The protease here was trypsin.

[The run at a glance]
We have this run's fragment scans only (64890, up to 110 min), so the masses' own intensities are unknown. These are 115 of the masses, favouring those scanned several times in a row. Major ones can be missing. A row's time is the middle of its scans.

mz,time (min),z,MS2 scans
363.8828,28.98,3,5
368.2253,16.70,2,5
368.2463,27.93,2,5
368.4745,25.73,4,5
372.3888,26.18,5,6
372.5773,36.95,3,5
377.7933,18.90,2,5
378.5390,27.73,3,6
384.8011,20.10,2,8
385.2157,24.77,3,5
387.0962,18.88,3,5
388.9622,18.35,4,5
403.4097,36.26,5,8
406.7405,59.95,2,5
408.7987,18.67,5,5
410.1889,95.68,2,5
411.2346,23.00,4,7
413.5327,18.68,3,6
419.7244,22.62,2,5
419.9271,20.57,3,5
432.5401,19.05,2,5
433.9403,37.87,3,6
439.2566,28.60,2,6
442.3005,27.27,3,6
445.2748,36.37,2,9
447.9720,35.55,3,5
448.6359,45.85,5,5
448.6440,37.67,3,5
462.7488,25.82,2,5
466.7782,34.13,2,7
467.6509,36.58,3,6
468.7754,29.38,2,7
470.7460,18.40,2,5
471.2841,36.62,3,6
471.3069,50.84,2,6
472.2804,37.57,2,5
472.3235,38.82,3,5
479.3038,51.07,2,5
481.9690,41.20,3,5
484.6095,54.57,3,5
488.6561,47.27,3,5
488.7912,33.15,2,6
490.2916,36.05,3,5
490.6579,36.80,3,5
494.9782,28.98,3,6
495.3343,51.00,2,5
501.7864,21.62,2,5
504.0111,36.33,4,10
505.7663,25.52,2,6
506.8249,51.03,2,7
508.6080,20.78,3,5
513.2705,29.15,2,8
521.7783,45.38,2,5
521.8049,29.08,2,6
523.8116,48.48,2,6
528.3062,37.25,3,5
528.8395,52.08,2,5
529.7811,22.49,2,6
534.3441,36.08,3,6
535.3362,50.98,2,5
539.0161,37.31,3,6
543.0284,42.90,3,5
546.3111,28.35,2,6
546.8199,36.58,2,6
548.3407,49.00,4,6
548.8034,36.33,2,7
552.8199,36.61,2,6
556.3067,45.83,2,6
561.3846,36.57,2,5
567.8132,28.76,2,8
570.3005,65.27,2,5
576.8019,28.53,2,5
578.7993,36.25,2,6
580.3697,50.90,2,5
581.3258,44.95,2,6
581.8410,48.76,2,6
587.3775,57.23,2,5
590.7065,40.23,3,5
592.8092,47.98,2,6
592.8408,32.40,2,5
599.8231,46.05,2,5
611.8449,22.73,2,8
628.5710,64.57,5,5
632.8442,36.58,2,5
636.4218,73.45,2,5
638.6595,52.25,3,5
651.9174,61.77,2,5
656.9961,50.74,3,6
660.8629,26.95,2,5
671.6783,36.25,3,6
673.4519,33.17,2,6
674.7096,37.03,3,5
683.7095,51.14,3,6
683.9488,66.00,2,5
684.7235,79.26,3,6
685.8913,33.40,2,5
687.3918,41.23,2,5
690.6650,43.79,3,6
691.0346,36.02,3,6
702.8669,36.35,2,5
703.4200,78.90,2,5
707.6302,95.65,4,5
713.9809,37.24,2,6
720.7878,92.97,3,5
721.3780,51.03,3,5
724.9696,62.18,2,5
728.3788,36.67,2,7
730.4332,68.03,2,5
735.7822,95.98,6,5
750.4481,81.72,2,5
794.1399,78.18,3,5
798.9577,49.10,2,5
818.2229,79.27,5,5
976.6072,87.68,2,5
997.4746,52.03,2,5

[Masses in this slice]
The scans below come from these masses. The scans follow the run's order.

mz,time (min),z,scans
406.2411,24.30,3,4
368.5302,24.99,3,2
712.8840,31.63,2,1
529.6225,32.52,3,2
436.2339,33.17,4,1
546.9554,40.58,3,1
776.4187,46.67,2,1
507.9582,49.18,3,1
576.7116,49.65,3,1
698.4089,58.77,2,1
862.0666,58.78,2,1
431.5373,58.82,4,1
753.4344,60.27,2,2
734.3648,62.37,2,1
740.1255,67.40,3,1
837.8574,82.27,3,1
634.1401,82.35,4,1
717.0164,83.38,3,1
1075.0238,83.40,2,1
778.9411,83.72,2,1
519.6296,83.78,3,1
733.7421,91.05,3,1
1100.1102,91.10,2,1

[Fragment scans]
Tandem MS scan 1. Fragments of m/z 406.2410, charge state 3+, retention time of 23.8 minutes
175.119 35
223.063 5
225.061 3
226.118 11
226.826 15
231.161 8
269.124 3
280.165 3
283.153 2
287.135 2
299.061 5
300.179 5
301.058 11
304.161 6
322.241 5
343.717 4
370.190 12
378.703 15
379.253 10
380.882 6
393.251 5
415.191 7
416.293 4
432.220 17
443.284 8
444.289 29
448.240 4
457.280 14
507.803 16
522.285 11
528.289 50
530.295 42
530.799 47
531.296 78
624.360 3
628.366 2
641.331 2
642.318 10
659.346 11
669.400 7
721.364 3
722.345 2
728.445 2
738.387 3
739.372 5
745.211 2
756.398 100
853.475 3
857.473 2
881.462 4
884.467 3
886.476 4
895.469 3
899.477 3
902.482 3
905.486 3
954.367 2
Possible peptides: {"[TMTpro]-RPQVQER": 0.99}
Labelled peaks: 175.119 -> y1+, 226.118 -> int(PQ), 231.161 -> b1++, 287.135 -> y2-NH3+, 304.161 -> y2+, 343.717 -> b3++, 370.190 -> y6-NH3++, 378.703 -> y6++, 393.251 -> b4++, 415.191 -> y3-NH3+, 432.220 -> y3+, 457.280 -> b5++, 641.331 -> y5-H2O+, 642.318 -> y5-NH3+, 659.346 -> y5+, 669.400 -> b3-NH3+, 738.387 -> y6-H2O+, 739.372 -> y6-NH3+, 756.398 -> y6+

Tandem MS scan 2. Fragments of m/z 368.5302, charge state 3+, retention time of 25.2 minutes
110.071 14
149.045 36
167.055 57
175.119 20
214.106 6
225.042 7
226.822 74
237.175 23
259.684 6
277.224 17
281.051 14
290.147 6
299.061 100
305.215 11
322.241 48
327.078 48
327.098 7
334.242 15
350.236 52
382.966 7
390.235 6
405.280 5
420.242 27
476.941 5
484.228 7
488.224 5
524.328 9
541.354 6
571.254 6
Possible peptides: {"[TMTpro]-DLSGHDR": 0.90}
Labelled peaks: 110.071 -> Imm-H, 175.119 -> y1+, 214.106 -> y3++, 290.147 -> y2+, 305.215 -> cleaved tag, 420.242 -> b1+, 484.228 -> y4+, 571.254 -> y5+

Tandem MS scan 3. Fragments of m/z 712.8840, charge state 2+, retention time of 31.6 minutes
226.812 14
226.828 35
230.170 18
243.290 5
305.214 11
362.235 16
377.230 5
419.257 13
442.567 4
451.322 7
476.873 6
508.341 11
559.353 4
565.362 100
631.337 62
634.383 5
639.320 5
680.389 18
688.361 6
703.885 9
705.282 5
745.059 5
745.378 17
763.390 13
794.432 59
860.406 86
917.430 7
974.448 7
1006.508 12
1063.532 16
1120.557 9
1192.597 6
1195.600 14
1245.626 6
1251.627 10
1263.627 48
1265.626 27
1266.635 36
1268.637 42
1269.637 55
Possible peptides: {"[TMTpro]-GGPDGGN[Deamidated]GGK[TMTpro]": 0.99}
Labelled peaks: 305.214 -> cleaved tag, 362.235 -> b1+, 419.257 -> b2+, 451.322 -> y1+, 508.341 -> y2+, 565.362 -> y3+, 631.337 -> b4+, 680.389 -> y4+, 688.361 -> b5+, 703.885 -> p-H2O++, 745.378 -> b6+, 794.432 -> y6+, 860.406 -> b7+, 917.430 -> b8+, 974.448 -> b9+, 1006.508 -> y8+, 1063.532 -> y9+

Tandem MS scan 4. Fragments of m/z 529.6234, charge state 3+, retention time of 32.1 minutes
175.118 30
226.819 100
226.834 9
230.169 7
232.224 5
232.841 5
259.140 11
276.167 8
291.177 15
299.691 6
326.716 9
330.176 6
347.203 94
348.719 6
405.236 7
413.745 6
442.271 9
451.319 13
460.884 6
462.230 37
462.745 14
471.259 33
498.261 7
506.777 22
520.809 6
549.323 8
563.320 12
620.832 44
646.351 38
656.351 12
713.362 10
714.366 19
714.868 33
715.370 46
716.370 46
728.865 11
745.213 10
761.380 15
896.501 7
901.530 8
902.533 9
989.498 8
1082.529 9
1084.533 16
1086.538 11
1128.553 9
Possible peptides: {"[TMTpro]-HRVEDALN[Deamidated]ATR": 0.99}
Labelled peaks: 175.118 -> y1+, 259.140 -> y2-NH3+, 276.167 -> y2+, 291.177 -> b2-NH3++, 299.691 -> b2++, 330.176 -> y3-NH3+, 347.203 -> y3+, 405.236 -> b4-NH3++, 413.745 -> b4++, 442.271 -> b1+, 462.230 -> y4+, 462.745 -> b5-NH3++, 471.259 -> b5++, 498.261 -> b6-NH3++, 506.777 -> b6++, 563.320 -> b7++, 620.832 -> b8++, 646.351 -> y6+, 656.351 -> b9++, 761.380 -> y7+, 989.498 -> y9+, 1128.553 -> y10-NH3+

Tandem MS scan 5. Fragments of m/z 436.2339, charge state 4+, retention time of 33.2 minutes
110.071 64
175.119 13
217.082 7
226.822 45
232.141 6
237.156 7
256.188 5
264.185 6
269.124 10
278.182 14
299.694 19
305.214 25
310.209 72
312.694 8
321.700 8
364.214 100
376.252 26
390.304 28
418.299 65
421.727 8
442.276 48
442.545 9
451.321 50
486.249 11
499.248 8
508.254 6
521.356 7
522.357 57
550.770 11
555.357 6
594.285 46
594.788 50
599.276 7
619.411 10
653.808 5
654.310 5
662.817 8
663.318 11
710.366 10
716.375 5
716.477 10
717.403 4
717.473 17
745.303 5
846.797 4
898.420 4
Possible peptides: {"[TMTpro]-IHSEEDERPIGR": 0.99}
Labelled peaks: 110.071 -> Imm-H, 175.119 -> y1+, 217.082 -> int(SE), 232.141 -> y2+, 278.182 -> b2++, 299.694 -> y5++, 305.214 -> cleaved tag, 312.694 -> b3-H2O++, 321.700 -> b3++, 364.214 -> y6++, 390.304 -> a1+, 418.299 -> b1+, 421.727 -> y7++, 442.276 -> y4+, 486.249 -> y8++, 499.248 -> b6-H2O++, 508.254 -> b6++, 550.770 -> y9++, 555.357 -> b2+, 594.285 -> y10++, 594.788 -> y10++ 13C, 653.808 -> y11-H2O++, 654.310 -> y11-H2O++ 13C, 662.817 -> y11++, 663.318 -> y11++ 13C

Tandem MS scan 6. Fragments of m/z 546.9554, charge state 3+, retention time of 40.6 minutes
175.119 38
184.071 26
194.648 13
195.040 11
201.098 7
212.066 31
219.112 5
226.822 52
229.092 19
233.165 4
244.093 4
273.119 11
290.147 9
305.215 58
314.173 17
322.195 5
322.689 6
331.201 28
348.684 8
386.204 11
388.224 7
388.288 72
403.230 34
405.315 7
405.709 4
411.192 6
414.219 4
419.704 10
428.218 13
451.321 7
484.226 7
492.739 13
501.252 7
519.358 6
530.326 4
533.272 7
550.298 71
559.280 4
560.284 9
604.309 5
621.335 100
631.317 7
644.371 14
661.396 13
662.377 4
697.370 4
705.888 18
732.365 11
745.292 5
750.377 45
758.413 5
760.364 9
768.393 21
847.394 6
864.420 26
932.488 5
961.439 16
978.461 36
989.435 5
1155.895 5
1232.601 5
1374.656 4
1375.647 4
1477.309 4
Possible peptides: {"NNK[TMTpro]NNEAFLDR": 0.99}
Labelled peaks: 175.119 -> y1+, 201.098 -> a2+, 212.066 -> b2-NH3+, 219.112 -> int(AF), 229.092 -> b2+, 244.093 -> int(NE), 273.119 -> y2-NH3+, 290.147 -> y2+, 305.215 -> cleaved tag, 322.195 -> b3-H2O++, 322.689 -> b3-NH3++, 331.201 -> b3++, 386.204 -> y3-NH3+, 388.224 -> b4++, 403.230 -> y3+, 501.252 -> b6-NH3++, 533.272 -> y4-NH3+, 550.298 -> y4+, 604.309 -> y5-NH3+, 621.335 -> y5+, 644.371 -> b3-NH3+, 661.396 -> b3+, 697.370 -> y9-NH3++, 705.888 -> y9++, 732.365 -> y6-H2O+, 750.377 -> y6+, 758.413 -> b4-NH3+, 847.394 -> y7-NH3+, 864.420 -> y7+, 961.439 -> y8-NH3+, 978.461 -> y8+

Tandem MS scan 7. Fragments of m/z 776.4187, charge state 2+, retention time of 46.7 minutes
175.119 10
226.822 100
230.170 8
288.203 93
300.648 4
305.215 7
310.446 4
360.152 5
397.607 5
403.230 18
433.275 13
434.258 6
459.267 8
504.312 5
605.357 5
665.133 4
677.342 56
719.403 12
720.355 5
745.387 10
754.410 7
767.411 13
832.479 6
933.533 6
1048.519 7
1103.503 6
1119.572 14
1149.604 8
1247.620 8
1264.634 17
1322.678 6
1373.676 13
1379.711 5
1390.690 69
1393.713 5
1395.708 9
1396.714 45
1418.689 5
Possible peptides: {"[TMTpro]-QANTITTDDLR": 0.99}
Labelled peaks: 175.119 -> y1+, 288.203 -> y2+, 305.215 -> cleaved tag, 403.230 -> y3+, 433.275 -> b1+, 504.312 -> b2+, 719.403 -> b4+, 720.355 -> y6+, 767.411 -> p-H2O++, 832.479 -> b5+, 933.533 -> b6+, 1048.519 -> y9+, 1119.572 -> y10+, 1149.604 -> b8+, 1247.620 -> b9-NH3+, 1264.634 -> b9+

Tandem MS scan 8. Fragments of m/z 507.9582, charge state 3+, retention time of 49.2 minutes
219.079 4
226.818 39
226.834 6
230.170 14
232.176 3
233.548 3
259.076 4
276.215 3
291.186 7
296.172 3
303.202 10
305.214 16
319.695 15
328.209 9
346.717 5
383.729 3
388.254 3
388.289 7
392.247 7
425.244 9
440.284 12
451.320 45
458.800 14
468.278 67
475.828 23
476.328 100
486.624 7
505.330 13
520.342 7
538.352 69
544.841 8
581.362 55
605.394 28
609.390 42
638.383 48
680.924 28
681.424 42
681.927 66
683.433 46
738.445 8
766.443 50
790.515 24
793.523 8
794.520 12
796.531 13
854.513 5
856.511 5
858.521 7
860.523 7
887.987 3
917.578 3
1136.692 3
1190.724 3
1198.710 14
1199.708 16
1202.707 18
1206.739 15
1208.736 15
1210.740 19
Possible peptides: {"[TMTpro]-YLGQM[Oxidation]ASK[TMTpro]": 0.99}
Labelled peaks: 305.214 -> cleaved tag, 440.284 -> a1+, 451.320 -> y1+, 468.278 -> b1+, 486.624 -> p-CH4SO+++, 520.342 -> y2-H2O+, 538.352 -> y2+, 581.362 -> b2+, 609.390 -> y3+, 638.383 -> b3+, 738.445 -> a4+, 766.443 -> b4+

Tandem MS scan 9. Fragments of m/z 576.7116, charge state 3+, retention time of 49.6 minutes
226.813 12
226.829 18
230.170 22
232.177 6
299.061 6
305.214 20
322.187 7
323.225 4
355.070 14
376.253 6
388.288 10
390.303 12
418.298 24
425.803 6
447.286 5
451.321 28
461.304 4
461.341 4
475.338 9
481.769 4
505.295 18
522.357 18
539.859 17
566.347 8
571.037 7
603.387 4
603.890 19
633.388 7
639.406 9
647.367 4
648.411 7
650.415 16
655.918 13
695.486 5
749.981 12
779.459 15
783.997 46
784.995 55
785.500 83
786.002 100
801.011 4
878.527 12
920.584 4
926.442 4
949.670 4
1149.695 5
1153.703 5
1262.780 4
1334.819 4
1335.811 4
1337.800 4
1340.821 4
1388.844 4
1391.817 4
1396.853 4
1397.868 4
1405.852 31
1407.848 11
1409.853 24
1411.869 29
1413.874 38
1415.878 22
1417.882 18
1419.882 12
Possible peptides: {"[TMTpro]-IK[TMTpro]VEQAK[TMTpro]": 0.99}
Labelled peaks: 305.214 -> cleaved tag, 390.303 -> a1+, 418.298 -> b1+, 425.803 -> b2++, 451.321 -> y1+, 475.338 -> b3++, 522.357 -> y2+, 539.859 -> b4++, 571.037 -> p-NH3+++, 603.890 -> b5++, 633.388 -> y3-NH3+, 639.406 -> b6++, 650.415 -> y3+, 655.918 -> y6++, 779.459 -> y4+, 878.527 -> y5+, 949.670 -> b3+

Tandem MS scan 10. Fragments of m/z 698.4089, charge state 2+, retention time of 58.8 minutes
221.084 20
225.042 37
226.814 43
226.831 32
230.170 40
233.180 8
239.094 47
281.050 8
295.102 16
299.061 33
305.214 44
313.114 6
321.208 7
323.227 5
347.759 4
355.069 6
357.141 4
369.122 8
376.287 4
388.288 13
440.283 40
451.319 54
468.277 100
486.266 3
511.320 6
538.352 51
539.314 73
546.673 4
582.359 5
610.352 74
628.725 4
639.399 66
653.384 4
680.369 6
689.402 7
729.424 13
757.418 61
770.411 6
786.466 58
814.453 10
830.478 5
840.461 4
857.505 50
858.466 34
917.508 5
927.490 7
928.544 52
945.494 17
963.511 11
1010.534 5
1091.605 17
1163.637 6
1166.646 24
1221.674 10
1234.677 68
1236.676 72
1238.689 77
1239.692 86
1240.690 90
Possible peptides: {"[TMTpro]-YAAFTSK[TMTpro]": 0.99}
Labelled peaks: 305.214 -> cleaved tag, 440.283 -> a1+, 451.319 -> y1+, 468.277 -> b1+, 511.320 -> a2+, 538.352 -> y2+, 539.314 -> b2+, 582.359 -> a3+, 610.352 -> b3+, 639.399 -> y3+, 689.402 -> p-H2O++, 729.424 -> a4+, 757.418 -> b4+, 786.466 -> y4+, 830.478 -> a5+, 840.461 -> b5-H2O+, 857.505 -> y5+, 858.466 -> b5+, 917.508 -> a6+, 927.490 -> b6-H2O+, 928.544 -> y6+, 945.494 -> b6+

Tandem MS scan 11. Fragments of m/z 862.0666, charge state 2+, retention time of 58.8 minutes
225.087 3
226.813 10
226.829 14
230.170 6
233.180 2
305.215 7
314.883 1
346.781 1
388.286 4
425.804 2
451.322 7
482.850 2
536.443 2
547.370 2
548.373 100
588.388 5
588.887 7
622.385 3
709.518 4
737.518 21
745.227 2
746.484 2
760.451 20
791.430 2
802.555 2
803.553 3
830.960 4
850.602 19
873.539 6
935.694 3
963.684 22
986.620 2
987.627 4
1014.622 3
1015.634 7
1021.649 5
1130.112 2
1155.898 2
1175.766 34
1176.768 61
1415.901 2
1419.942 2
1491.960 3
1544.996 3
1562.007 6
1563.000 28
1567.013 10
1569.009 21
Possible peptides: {"[TMTpro]-K[TMTpro]ILPDPK[TMTpro]": 0.98}
Labelled peaks: 305.215 -> cleaved tag, 451.322 -> y1+, 548.373 -> y2+, 588.388 -> b5++, 588.887 -> b5++ 13C, 709.518 -> a1+, 737.518 -> b1+, 760.451 -> y4+, 850.602 -> b2+, 873.539 -> y5+, 935.694 -> a3+, 963.684 -> b3+, 986.620 -> y6+, 1175.766 -> b5+

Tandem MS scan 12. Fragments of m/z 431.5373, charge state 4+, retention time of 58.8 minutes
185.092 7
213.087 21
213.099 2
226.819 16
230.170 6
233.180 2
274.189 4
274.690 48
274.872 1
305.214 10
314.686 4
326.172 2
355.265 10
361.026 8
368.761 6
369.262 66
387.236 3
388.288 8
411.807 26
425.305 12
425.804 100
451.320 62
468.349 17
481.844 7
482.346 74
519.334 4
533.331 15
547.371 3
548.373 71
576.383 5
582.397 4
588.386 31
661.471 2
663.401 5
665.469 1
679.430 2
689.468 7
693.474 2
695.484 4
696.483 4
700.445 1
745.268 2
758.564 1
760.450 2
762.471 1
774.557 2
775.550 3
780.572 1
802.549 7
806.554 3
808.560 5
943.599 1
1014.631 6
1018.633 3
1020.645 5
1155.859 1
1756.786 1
The same neutral mass as scan 11, at another charge and at about the same time. Recurring here: scan 11's b5++, y1+, y2+ and y4+.
Possible peptides: {"[TMTpro]-K[TMTpro]ILPDPK[TMTpro]": 0.99}
Labelled peaks: 185.092 -> int(PD-CO), 213.087 -> int(PD), 274.690 -> y2++, 305.214 -> cleaved tag, 326.172 -> int(LPD), 369.262 -> b1++, 425.804 -> b2++, 451.320 -> y1+, 482.346 -> b3++, 548.373 -> y2+, 588.386 -> b5++, 663.401 -> y3+, 760.450 -> y4+

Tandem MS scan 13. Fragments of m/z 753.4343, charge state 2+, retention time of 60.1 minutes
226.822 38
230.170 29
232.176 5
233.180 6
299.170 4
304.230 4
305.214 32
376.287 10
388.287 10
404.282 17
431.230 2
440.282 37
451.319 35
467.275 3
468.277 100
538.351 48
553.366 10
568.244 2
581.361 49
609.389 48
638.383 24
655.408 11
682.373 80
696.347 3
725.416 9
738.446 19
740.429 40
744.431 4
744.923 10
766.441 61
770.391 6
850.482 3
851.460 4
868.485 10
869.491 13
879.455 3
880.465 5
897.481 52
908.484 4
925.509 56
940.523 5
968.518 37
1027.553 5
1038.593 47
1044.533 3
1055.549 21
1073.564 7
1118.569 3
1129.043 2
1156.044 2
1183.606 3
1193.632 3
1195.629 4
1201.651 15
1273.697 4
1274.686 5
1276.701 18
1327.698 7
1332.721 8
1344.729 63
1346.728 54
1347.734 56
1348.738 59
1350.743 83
Relative to scan 8, the neutral mass is about 16.00 Da lighter. Recurring here: scan 8's b1+, b2+, b3+, b4+, y1+, y2+ and y3+.
Possible peptides: {"[TMTpro]-YLGQMASK[TMTpro]": 0.99}
Labelled peaks: 299.170 -> int(LGQ), 305.214 -> cleaved tag, 440.282 -> a1+, 451.319 -> y1+, 468.277 -> b1+, 538.351 -> y2+, 553.366 -> a2+, 581.361 -> b2+, 609.389 -> y3+, 638.383 -> b3+, 738.446 -> a4+, 740.429 -> y4+, 744.431 -> p-H2O++, 744.923 -> p-NH3++, 766.441 -> b4+, 850.482 -> y5-H2O+, 851.460 -> y5-NH3+, 868.485 -> y5+, 869.491 -> a5+, 897.481 -> b5+, 908.484 -> y6-NH3+, 925.509 -> y6+, 940.523 -> a6+, 968.518 -> b6+, 1027.553 -> a7+, 1038.593 -> y7+, 1055.549 -> b7+

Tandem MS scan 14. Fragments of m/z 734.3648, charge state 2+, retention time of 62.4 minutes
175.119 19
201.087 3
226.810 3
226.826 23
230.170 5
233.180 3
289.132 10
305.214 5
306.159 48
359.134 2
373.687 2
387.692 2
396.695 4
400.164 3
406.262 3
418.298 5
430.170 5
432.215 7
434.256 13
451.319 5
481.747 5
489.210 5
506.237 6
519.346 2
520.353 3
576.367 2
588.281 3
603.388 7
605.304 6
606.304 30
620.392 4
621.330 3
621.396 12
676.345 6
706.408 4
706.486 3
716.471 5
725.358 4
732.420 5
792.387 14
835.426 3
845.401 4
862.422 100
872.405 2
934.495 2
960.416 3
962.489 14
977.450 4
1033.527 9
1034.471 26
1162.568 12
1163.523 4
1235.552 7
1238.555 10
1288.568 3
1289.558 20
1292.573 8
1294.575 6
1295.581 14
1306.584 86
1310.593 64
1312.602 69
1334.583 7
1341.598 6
Possible peptides: {"[TMTpro]-EGDWAVAEMR": 0.99}
Labelled peaks: 175.119 -> y1+, 201.087 -> int(AE), 289.132 -> y2-NH3+, 305.214 -> cleaved tag, 306.159 -> y2+, 359.134 -> int(GDW), 406.262 -> a1+, 430.170 -> int(GDWA), 434.256 -> b1+, 489.210 -> y4-NH3+, 506.237 -> y4+, 588.281 -> y5-NH3+, 605.304 -> y5+, 606.304 -> b3+, 676.345 -> y6+, 725.358 -> p-H2O++, 792.387 -> b4+, 862.422 -> y7+, 934.495 -> a6+, 960.416 -> y8-NH3+, 962.489 -> b6+, 977.450 -> y8+, 1033.527 -> b7+, 1034.471 -> y9+, 1162.568 -> b8+

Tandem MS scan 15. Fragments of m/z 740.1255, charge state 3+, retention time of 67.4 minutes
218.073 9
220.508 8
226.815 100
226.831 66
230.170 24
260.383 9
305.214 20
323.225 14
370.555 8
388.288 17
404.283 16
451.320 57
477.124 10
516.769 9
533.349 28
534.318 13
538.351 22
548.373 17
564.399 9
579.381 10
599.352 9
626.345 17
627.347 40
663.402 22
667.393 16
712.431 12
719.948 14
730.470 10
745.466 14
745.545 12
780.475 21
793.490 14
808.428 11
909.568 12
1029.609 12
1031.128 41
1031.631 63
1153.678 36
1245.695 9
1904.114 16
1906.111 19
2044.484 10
Possible peptides: {"[TMTpro]-TQVK[TMTpro]PYISELK[TMTpro]": 0.99}
Labelled peaks: 305.214 -> cleaved tag, 451.320 -> y1+, 533.349 -> b4++, 534.318 -> b2+, 564.399 -> y2+, 663.402 -> b6++, 719.948 -> b7++, 780.475 -> y4+, 793.490 -> y8++, 1153.678 -> y7+

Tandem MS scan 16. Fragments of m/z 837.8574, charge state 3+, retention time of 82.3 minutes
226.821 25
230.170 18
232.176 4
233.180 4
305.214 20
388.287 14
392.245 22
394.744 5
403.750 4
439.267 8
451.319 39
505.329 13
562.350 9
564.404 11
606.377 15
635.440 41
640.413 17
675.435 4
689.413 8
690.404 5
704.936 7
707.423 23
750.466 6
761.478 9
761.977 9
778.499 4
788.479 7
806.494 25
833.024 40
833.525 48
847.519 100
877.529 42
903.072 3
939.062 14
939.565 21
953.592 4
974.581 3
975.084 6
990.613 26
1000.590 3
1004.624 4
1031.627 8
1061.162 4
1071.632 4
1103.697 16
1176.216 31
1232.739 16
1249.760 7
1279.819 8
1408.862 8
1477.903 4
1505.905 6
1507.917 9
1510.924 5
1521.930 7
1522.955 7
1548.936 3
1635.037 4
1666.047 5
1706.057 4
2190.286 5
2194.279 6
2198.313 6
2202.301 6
Possible peptides: {"[TMTpro]-SLTTVALLEK[TMTpro]PDALK[TMTpro]": 0.99}
Labelled peaks: 305.214 -> cleaved tag, 392.245 -> b1+, 451.319 -> y1+, 505.329 -> b2+, 562.350 -> int(EK[TMTpro]), 564.404 -> y2+, 606.377 -> b3+, 635.440 -> y3+, 640.413 -> y6++, 675.435 -> int(LEK[TMTpro]), 689.413 -> b4-H2O+, 704.936 -> y7++, 707.423 -> b4+, 750.466 -> y4+, 761.478 -> y8++, 761.977 -> y8++ 13C, 778.499 -> a5+, 788.479 -> b5-H2O+, 806.494 -> b5+, 833.024 -> b10++, 833.525 -> b10++ 13C, 847.519 -> y5+, 877.529 -> b6+, 903.072 -> y11++, 939.062 -> b12++, 939.565 -> b12++ 13C, 953.592 -> y12++, 974.581 -> b13++, 975.084 -> b13++ 13C, 990.613 -> b7+, 1103.697 -> b8+, 1232.739 -> b9+, 1279.819 -> y6+, 1408.862 -> y7+, 1635.037 -> y9+, 1706.057 -> y10+

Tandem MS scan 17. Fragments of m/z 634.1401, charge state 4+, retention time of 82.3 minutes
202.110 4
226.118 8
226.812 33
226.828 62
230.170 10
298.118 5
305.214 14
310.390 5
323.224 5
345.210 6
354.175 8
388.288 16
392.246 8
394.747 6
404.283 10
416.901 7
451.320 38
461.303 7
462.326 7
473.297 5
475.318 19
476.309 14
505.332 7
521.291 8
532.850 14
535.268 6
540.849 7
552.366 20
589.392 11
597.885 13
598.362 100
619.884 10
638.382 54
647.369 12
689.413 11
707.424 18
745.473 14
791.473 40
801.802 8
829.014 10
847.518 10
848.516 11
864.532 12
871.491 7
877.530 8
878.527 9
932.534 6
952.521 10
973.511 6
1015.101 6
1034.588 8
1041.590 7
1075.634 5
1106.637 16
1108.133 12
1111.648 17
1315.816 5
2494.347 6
Compared with scan 16, this peptide measures about 21.98 Da heavier. The peaks in common include that scan's b1+, b2+, b4+, b6+, y1+ and y5+.
Possible peptides: {"[TMTpro]-SLTTVALLEK[TMTpro]PDALK[TMTpro] with a sodium ion in place of a proton (+21.982 Da); the site is not settled": 0.90}
Labelled peaks: 305.214 -> cleaved tag, 392.246 -> b1+, 451.320 -> y1+, 505.332 -> b2+, 689.413 -> b4-H2O+, 707.424 -> b4+, 829.014 -> y9++, 847.518 -> y5+, 864.532 -> y10++, 877.530 -> b6+, 1015.101 -> y13++

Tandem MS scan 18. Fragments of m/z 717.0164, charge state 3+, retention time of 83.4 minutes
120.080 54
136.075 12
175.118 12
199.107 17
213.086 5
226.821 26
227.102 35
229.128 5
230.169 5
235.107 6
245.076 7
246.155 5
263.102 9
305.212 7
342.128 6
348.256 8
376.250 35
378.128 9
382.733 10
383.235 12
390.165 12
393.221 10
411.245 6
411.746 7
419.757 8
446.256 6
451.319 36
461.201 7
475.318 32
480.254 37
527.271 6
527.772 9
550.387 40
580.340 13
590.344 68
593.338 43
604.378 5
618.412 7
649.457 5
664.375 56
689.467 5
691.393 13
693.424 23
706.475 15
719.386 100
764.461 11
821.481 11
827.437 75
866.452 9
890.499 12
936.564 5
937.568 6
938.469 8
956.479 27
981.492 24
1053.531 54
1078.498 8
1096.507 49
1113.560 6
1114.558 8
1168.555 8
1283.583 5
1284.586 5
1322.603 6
Possible peptides: {"[TMTpro]-AVDEFDDPEYALSFAR": 0.99}
Labelled peaks: 120.080 -> Imm-F, 136.075 -> Imm-Y, 175.118 -> y1+, 199.107 -> int(PE-CO), 213.086 -> int(DP), 227.102 -> int(PE), 229.128 -> y2-NH3+, 235.107 -> int(YA), 245.076 -> int(DE), 246.155 -> y2+, 263.102 -> int(FD), 305.212 -> cleaved tag, 342.128 -> int(DPE), 348.256 -> a1+, 376.250 -> b1+, 378.128 -> int(FDD), 390.165 -> int(PEY), 393.221 -> y3+, 461.201 -> int(PEYA), 475.318 -> b2+, 480.254 -> y4+, 527.271 -> y9++, 590.344 -> b3+, 593.338 -> y5+, 664.375 -> y6+, 691.393 -> a4+, 719.386 -> b4+, 827.437 -> y7+, 866.452 -> b5+, 938.469 -> y8-H2O+, 956.479 -> y8+, 1053.531 -> y9+, 1078.498 -> b7-H2O+, 1096.507 -> b7+, 1168.555 -> y10+, 1283.583 -> y11+, 1284.586 -> y11+ 13C, 1322.603 -> b9+

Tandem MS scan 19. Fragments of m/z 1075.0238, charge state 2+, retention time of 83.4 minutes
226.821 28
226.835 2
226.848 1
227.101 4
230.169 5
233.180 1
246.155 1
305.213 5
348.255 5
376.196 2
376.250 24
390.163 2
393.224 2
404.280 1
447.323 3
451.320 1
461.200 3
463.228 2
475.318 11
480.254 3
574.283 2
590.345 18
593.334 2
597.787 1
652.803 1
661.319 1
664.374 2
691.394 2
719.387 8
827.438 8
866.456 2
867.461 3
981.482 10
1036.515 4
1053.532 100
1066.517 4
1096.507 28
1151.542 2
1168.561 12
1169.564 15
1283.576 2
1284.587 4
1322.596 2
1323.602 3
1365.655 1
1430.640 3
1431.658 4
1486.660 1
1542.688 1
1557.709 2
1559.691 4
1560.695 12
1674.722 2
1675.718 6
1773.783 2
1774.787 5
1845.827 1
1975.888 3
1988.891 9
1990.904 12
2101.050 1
The same neutral mass as scan 18, at another charge and at about the same time. The peaks in common include that scan's y3+, y4+, y5+, y6+, y7+, y9+, y10+ and y11+.
Possible peptides: {"[TMTpro]-AVDEFDDPEYALSFAR": 0.99}
Labelled peaks: 227.101 -> int(PE), 246.155 -> y2+, 305.213 -> cleaved tag, 348.255 -> a1+, 376.196 -> y3-NH3+, 376.250 -> b1+, 390.163 -> int(PEY), 393.224 -> y3+, 447.323 -> a2+, 461.200 -> int(PEYA), 463.228 -> y4-NH3+, 475.318 -> b2+, 480.254 -> y4+, 574.283 -> int(PEYAL), 590.345 -> b3+, 593.334 -> y5+, 661.319 -> int(PEYALS), 664.374 -> y6+, 691.394 -> a4+, 719.387 -> b4+, 827.438 -> y7+, 866.456 -> b5+, 867.461 -> b5+ 13C, 981.482 -> b6+, 1036.515 -> y9-NH3+, 1053.532 -> y9+, 1096.507 -> b7+, 1151.542 -> y10-NH3+, 1168.561 -> y10+, 1169.564 -> y10+ 13C, 1283.576 -> y11+, 1322.596 -> b9+, 1323.602 -> b9+ 13C, 1559.691 -> y13+, 1674.722 -> y14+, 1773.783 -> y15+

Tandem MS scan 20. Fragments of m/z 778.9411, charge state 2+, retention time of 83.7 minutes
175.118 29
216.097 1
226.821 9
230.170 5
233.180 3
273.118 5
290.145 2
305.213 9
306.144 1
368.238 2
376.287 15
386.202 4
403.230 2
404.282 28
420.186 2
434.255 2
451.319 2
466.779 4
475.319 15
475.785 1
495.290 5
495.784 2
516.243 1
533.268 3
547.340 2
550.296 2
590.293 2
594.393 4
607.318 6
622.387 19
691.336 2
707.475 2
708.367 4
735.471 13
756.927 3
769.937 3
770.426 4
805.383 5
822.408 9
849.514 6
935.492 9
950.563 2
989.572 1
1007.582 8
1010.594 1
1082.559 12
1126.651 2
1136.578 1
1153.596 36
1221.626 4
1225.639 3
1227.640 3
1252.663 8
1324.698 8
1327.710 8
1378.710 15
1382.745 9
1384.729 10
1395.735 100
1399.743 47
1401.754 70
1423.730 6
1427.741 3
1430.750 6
Possible peptides: {"[TMTpro]-VAFINTGFLDR": 0.99}
Labelled peaks: 175.118 -> y1+, 216.097 -> int(NT), 273.118 -> y2-NH3+, 290.145 -> y2+, 305.213 -> cleaved tag, 306.144 -> int(TGF), 376.287 -> a1+, 386.202 -> y3-NH3+, 403.230 -> y3+, 404.282 -> b1+, 420.186 -> int(NTGF), 475.319 -> b2+, 533.268 -> y4-NH3+, 550.296 -> y4+, 590.293 -> y5-NH3+, 594.393 -> a3+, 607.318 -> y5+, 622.387 -> b3+, 691.336 -> y6-NH3+, 707.475 -> a4+, 708.367 -> y6+, 735.471 -> b4+, 769.937 -> p-H2O++, 770.426 -> p-NH3++, 805.383 -> y7-NH3+, 822.408 -> y7+, 849.514 -> b5+, 935.492 -> y8+, 950.563 -> b6+, 989.572 -> b7-H2O+, 1007.582 -> b7+, 1082.559 -> y9+, 1136.578 -> y10-NH3+, 1153.596 -> y10+

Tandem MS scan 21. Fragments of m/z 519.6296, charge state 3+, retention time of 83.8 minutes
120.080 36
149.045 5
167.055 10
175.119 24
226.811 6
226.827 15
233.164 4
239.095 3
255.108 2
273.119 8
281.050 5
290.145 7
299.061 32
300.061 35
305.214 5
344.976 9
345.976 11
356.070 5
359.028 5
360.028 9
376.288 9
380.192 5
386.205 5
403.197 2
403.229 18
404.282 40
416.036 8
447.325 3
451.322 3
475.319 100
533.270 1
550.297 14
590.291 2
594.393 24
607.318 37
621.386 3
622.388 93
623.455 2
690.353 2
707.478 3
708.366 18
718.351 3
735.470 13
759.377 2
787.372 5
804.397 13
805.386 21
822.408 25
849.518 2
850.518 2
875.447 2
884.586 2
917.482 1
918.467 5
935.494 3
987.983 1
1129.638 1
The same neutral mass as scan 20, in a different charge state and at about the same time. The peaks in common include that scan's y1+, y2+, y3+, y4+, y5+, y6+, y7+ and y8+.
Possible peptides: {"[TMTpro]-VAFINTGFLDR": 0.99}
Labelled peaks: 120.080 -> Imm-F, 175.119 -> y1+, 273.119 -> y2-NH3+, 290.145 -> y2+, 305.214 -> cleaved tag, 376.288 -> a1+, 386.205 -> y3-NH3+, 403.197 -> y7-NH3++, 403.229 -> y3+, 404.282 -> b1+, 447.325 -> a2+, 475.319 -> b2+, 533.270 -> y4-NH3+, 550.297 -> y4+, 590.291 -> y5-NH3+, 594.393 -> a3+, 607.318 -> y5+, 622.388 -> b3+, 690.353 -> y6-H2O+, 707.478 -> a4+, 708.366 -> y6+, 735.470 -> b4+, 804.397 -> y7-H2O+, 805.386 -> y7-NH3+, 822.408 -> y7+, 849.518 -> b5+, 850.518 -> b5+ 13C, 917.482 -> y8-H2O+, 918.467 -> y8-NH3+, 935.494 -> y8+

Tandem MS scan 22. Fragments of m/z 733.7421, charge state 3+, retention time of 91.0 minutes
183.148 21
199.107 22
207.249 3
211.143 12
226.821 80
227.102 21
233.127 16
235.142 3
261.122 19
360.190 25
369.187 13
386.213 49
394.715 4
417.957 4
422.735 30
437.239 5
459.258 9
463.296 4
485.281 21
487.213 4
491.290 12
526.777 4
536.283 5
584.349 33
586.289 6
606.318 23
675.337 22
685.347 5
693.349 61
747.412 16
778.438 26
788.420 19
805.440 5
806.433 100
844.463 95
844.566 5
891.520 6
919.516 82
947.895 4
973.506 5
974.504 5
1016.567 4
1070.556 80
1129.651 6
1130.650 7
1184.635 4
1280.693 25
Possible peptides: {"[TMTpro]-WDSLLPLPEPYVVPGGR": 0.99}
Labelled peaks: 183.148 -> int(LP-CO), 199.107 -> int(PE-CO), 211.143 -> int(LP), 227.102 -> int(PE), 233.127 -> int(PY-CO), 261.122 -> int(PY), 360.190 -> int(PYV), 369.187 -> y4-NH3+, 386.213 -> y4+, 422.735 -> y8++, 437.239 -> int(PLPE), 459.258 -> int(PYVV), 463.296 -> a1+, 485.281 -> y5+, 487.213 -> int(PEPY), 491.290 -> b1+, 526.777 -> y10-H2O++, 584.349 -> y6+, 586.289 -> int(PEPYV), 606.318 -> b2+, 675.337 -> b3-H2O+, 693.349 -> b3+, 747.412 -> y7+, 778.438 -> a4+, 788.420 -> b4-H2O+, 806.433 -> b4+, 844.463 -> y8+, 891.520 -> a5+, 919.516 -> b5+, 973.506 -> y9+, 974.504 -> y9+ 13C, 1016.567 -> b6+, 1070.556 -> y10+, 1129.651 -> b7+, 1130.650 -> b7+ 13C, 1280.693 -> y12+

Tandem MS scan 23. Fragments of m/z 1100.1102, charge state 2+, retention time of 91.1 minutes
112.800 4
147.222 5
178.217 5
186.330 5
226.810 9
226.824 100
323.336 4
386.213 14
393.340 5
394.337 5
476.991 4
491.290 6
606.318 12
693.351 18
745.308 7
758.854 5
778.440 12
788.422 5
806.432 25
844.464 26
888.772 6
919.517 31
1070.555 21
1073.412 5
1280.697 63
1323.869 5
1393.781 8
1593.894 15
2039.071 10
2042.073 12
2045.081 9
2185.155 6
Same neutral mass as scan 22, at another charge and at about the same time. Shared peaks include scan 22's b2+, b3+, b4+, b5+, y4+, y8+, y10+ and y12+.
Possible peptides: {"[TMTpro]-WDSLLPLPEPYVVPGGR": 0.99}
Labelled peaks: 386.213 -> y4+, 491.290 -> b1+, 606.318 -> b2+, 693.351 -> b3+, 778.440 -> a4+, 788.422 -> b4-H2O+, 806.432 -> b4+, 844.464 -> y8+, 919.517 -> b5+, 1070.555 -> y10+, 1280.697 -> y12+, 1393.781 -> y13+, 1593.894 -> y15+

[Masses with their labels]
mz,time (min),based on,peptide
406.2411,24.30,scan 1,[TMTpro]-RPQVQER
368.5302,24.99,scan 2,[TMTpro]-DLSGHDR
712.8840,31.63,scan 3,[TMTpro]-GGPDGGN[Deamidated]GGK[TMTpro]
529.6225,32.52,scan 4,[TMTpro]-HRVEDALN[Deamidated]ATR
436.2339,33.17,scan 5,[TMTpro]-IHSEEDERPIGR
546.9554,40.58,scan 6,NNK[TMTpro]NNEAFLDR
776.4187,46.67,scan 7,[TMTpro]-QANTITTDDLR
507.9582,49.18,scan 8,[TMTpro]-YLGQM[Oxidation]ASK[TMTpro]
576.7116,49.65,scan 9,[TMTpro]-IK[TMTpro]VEQAK[TMTpro]
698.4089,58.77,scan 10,[TMTpro]-YAAFTSK[TMTpro]
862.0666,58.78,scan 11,[TMTpro]-K[TMTpro]ILPDPK[TMTpro]
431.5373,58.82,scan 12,[TMTpro]-K[TMTpro]ILPDPK[TMTpro]
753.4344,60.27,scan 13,[TMTpro]-YLGQMASK[TMTpro]
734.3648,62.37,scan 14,[TMTpro]-EGDWAVAEMR
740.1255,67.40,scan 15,[TMTpro]-TQVK[TMTpro]PYISELK[TMTpro]
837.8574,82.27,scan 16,[TMTpro]-SLTTVALLEK[TMTpro]PDALK[TMTpro]
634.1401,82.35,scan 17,[TMTpro]-SLTTVALLEK[TMTpro]PDALK[TMTpro] with a sodium ion in place of a proton (+21.982 Da) (unlocalised)
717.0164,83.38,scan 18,[TMTpro]-AVDEFDDPEYALSFAR
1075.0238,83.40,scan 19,[TMTpro]-AVDEFDDPEYALSFAR
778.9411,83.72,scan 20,[TMTpro]-VAFINTGFLDR
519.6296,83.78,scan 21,[TMTpro]-VAFINTGFLDR
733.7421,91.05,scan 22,[TMTpro]-WDSLLPLPEPYVVPGGR
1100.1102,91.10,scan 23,[TMTpro]-WDSLLPLPEPYVVPGGR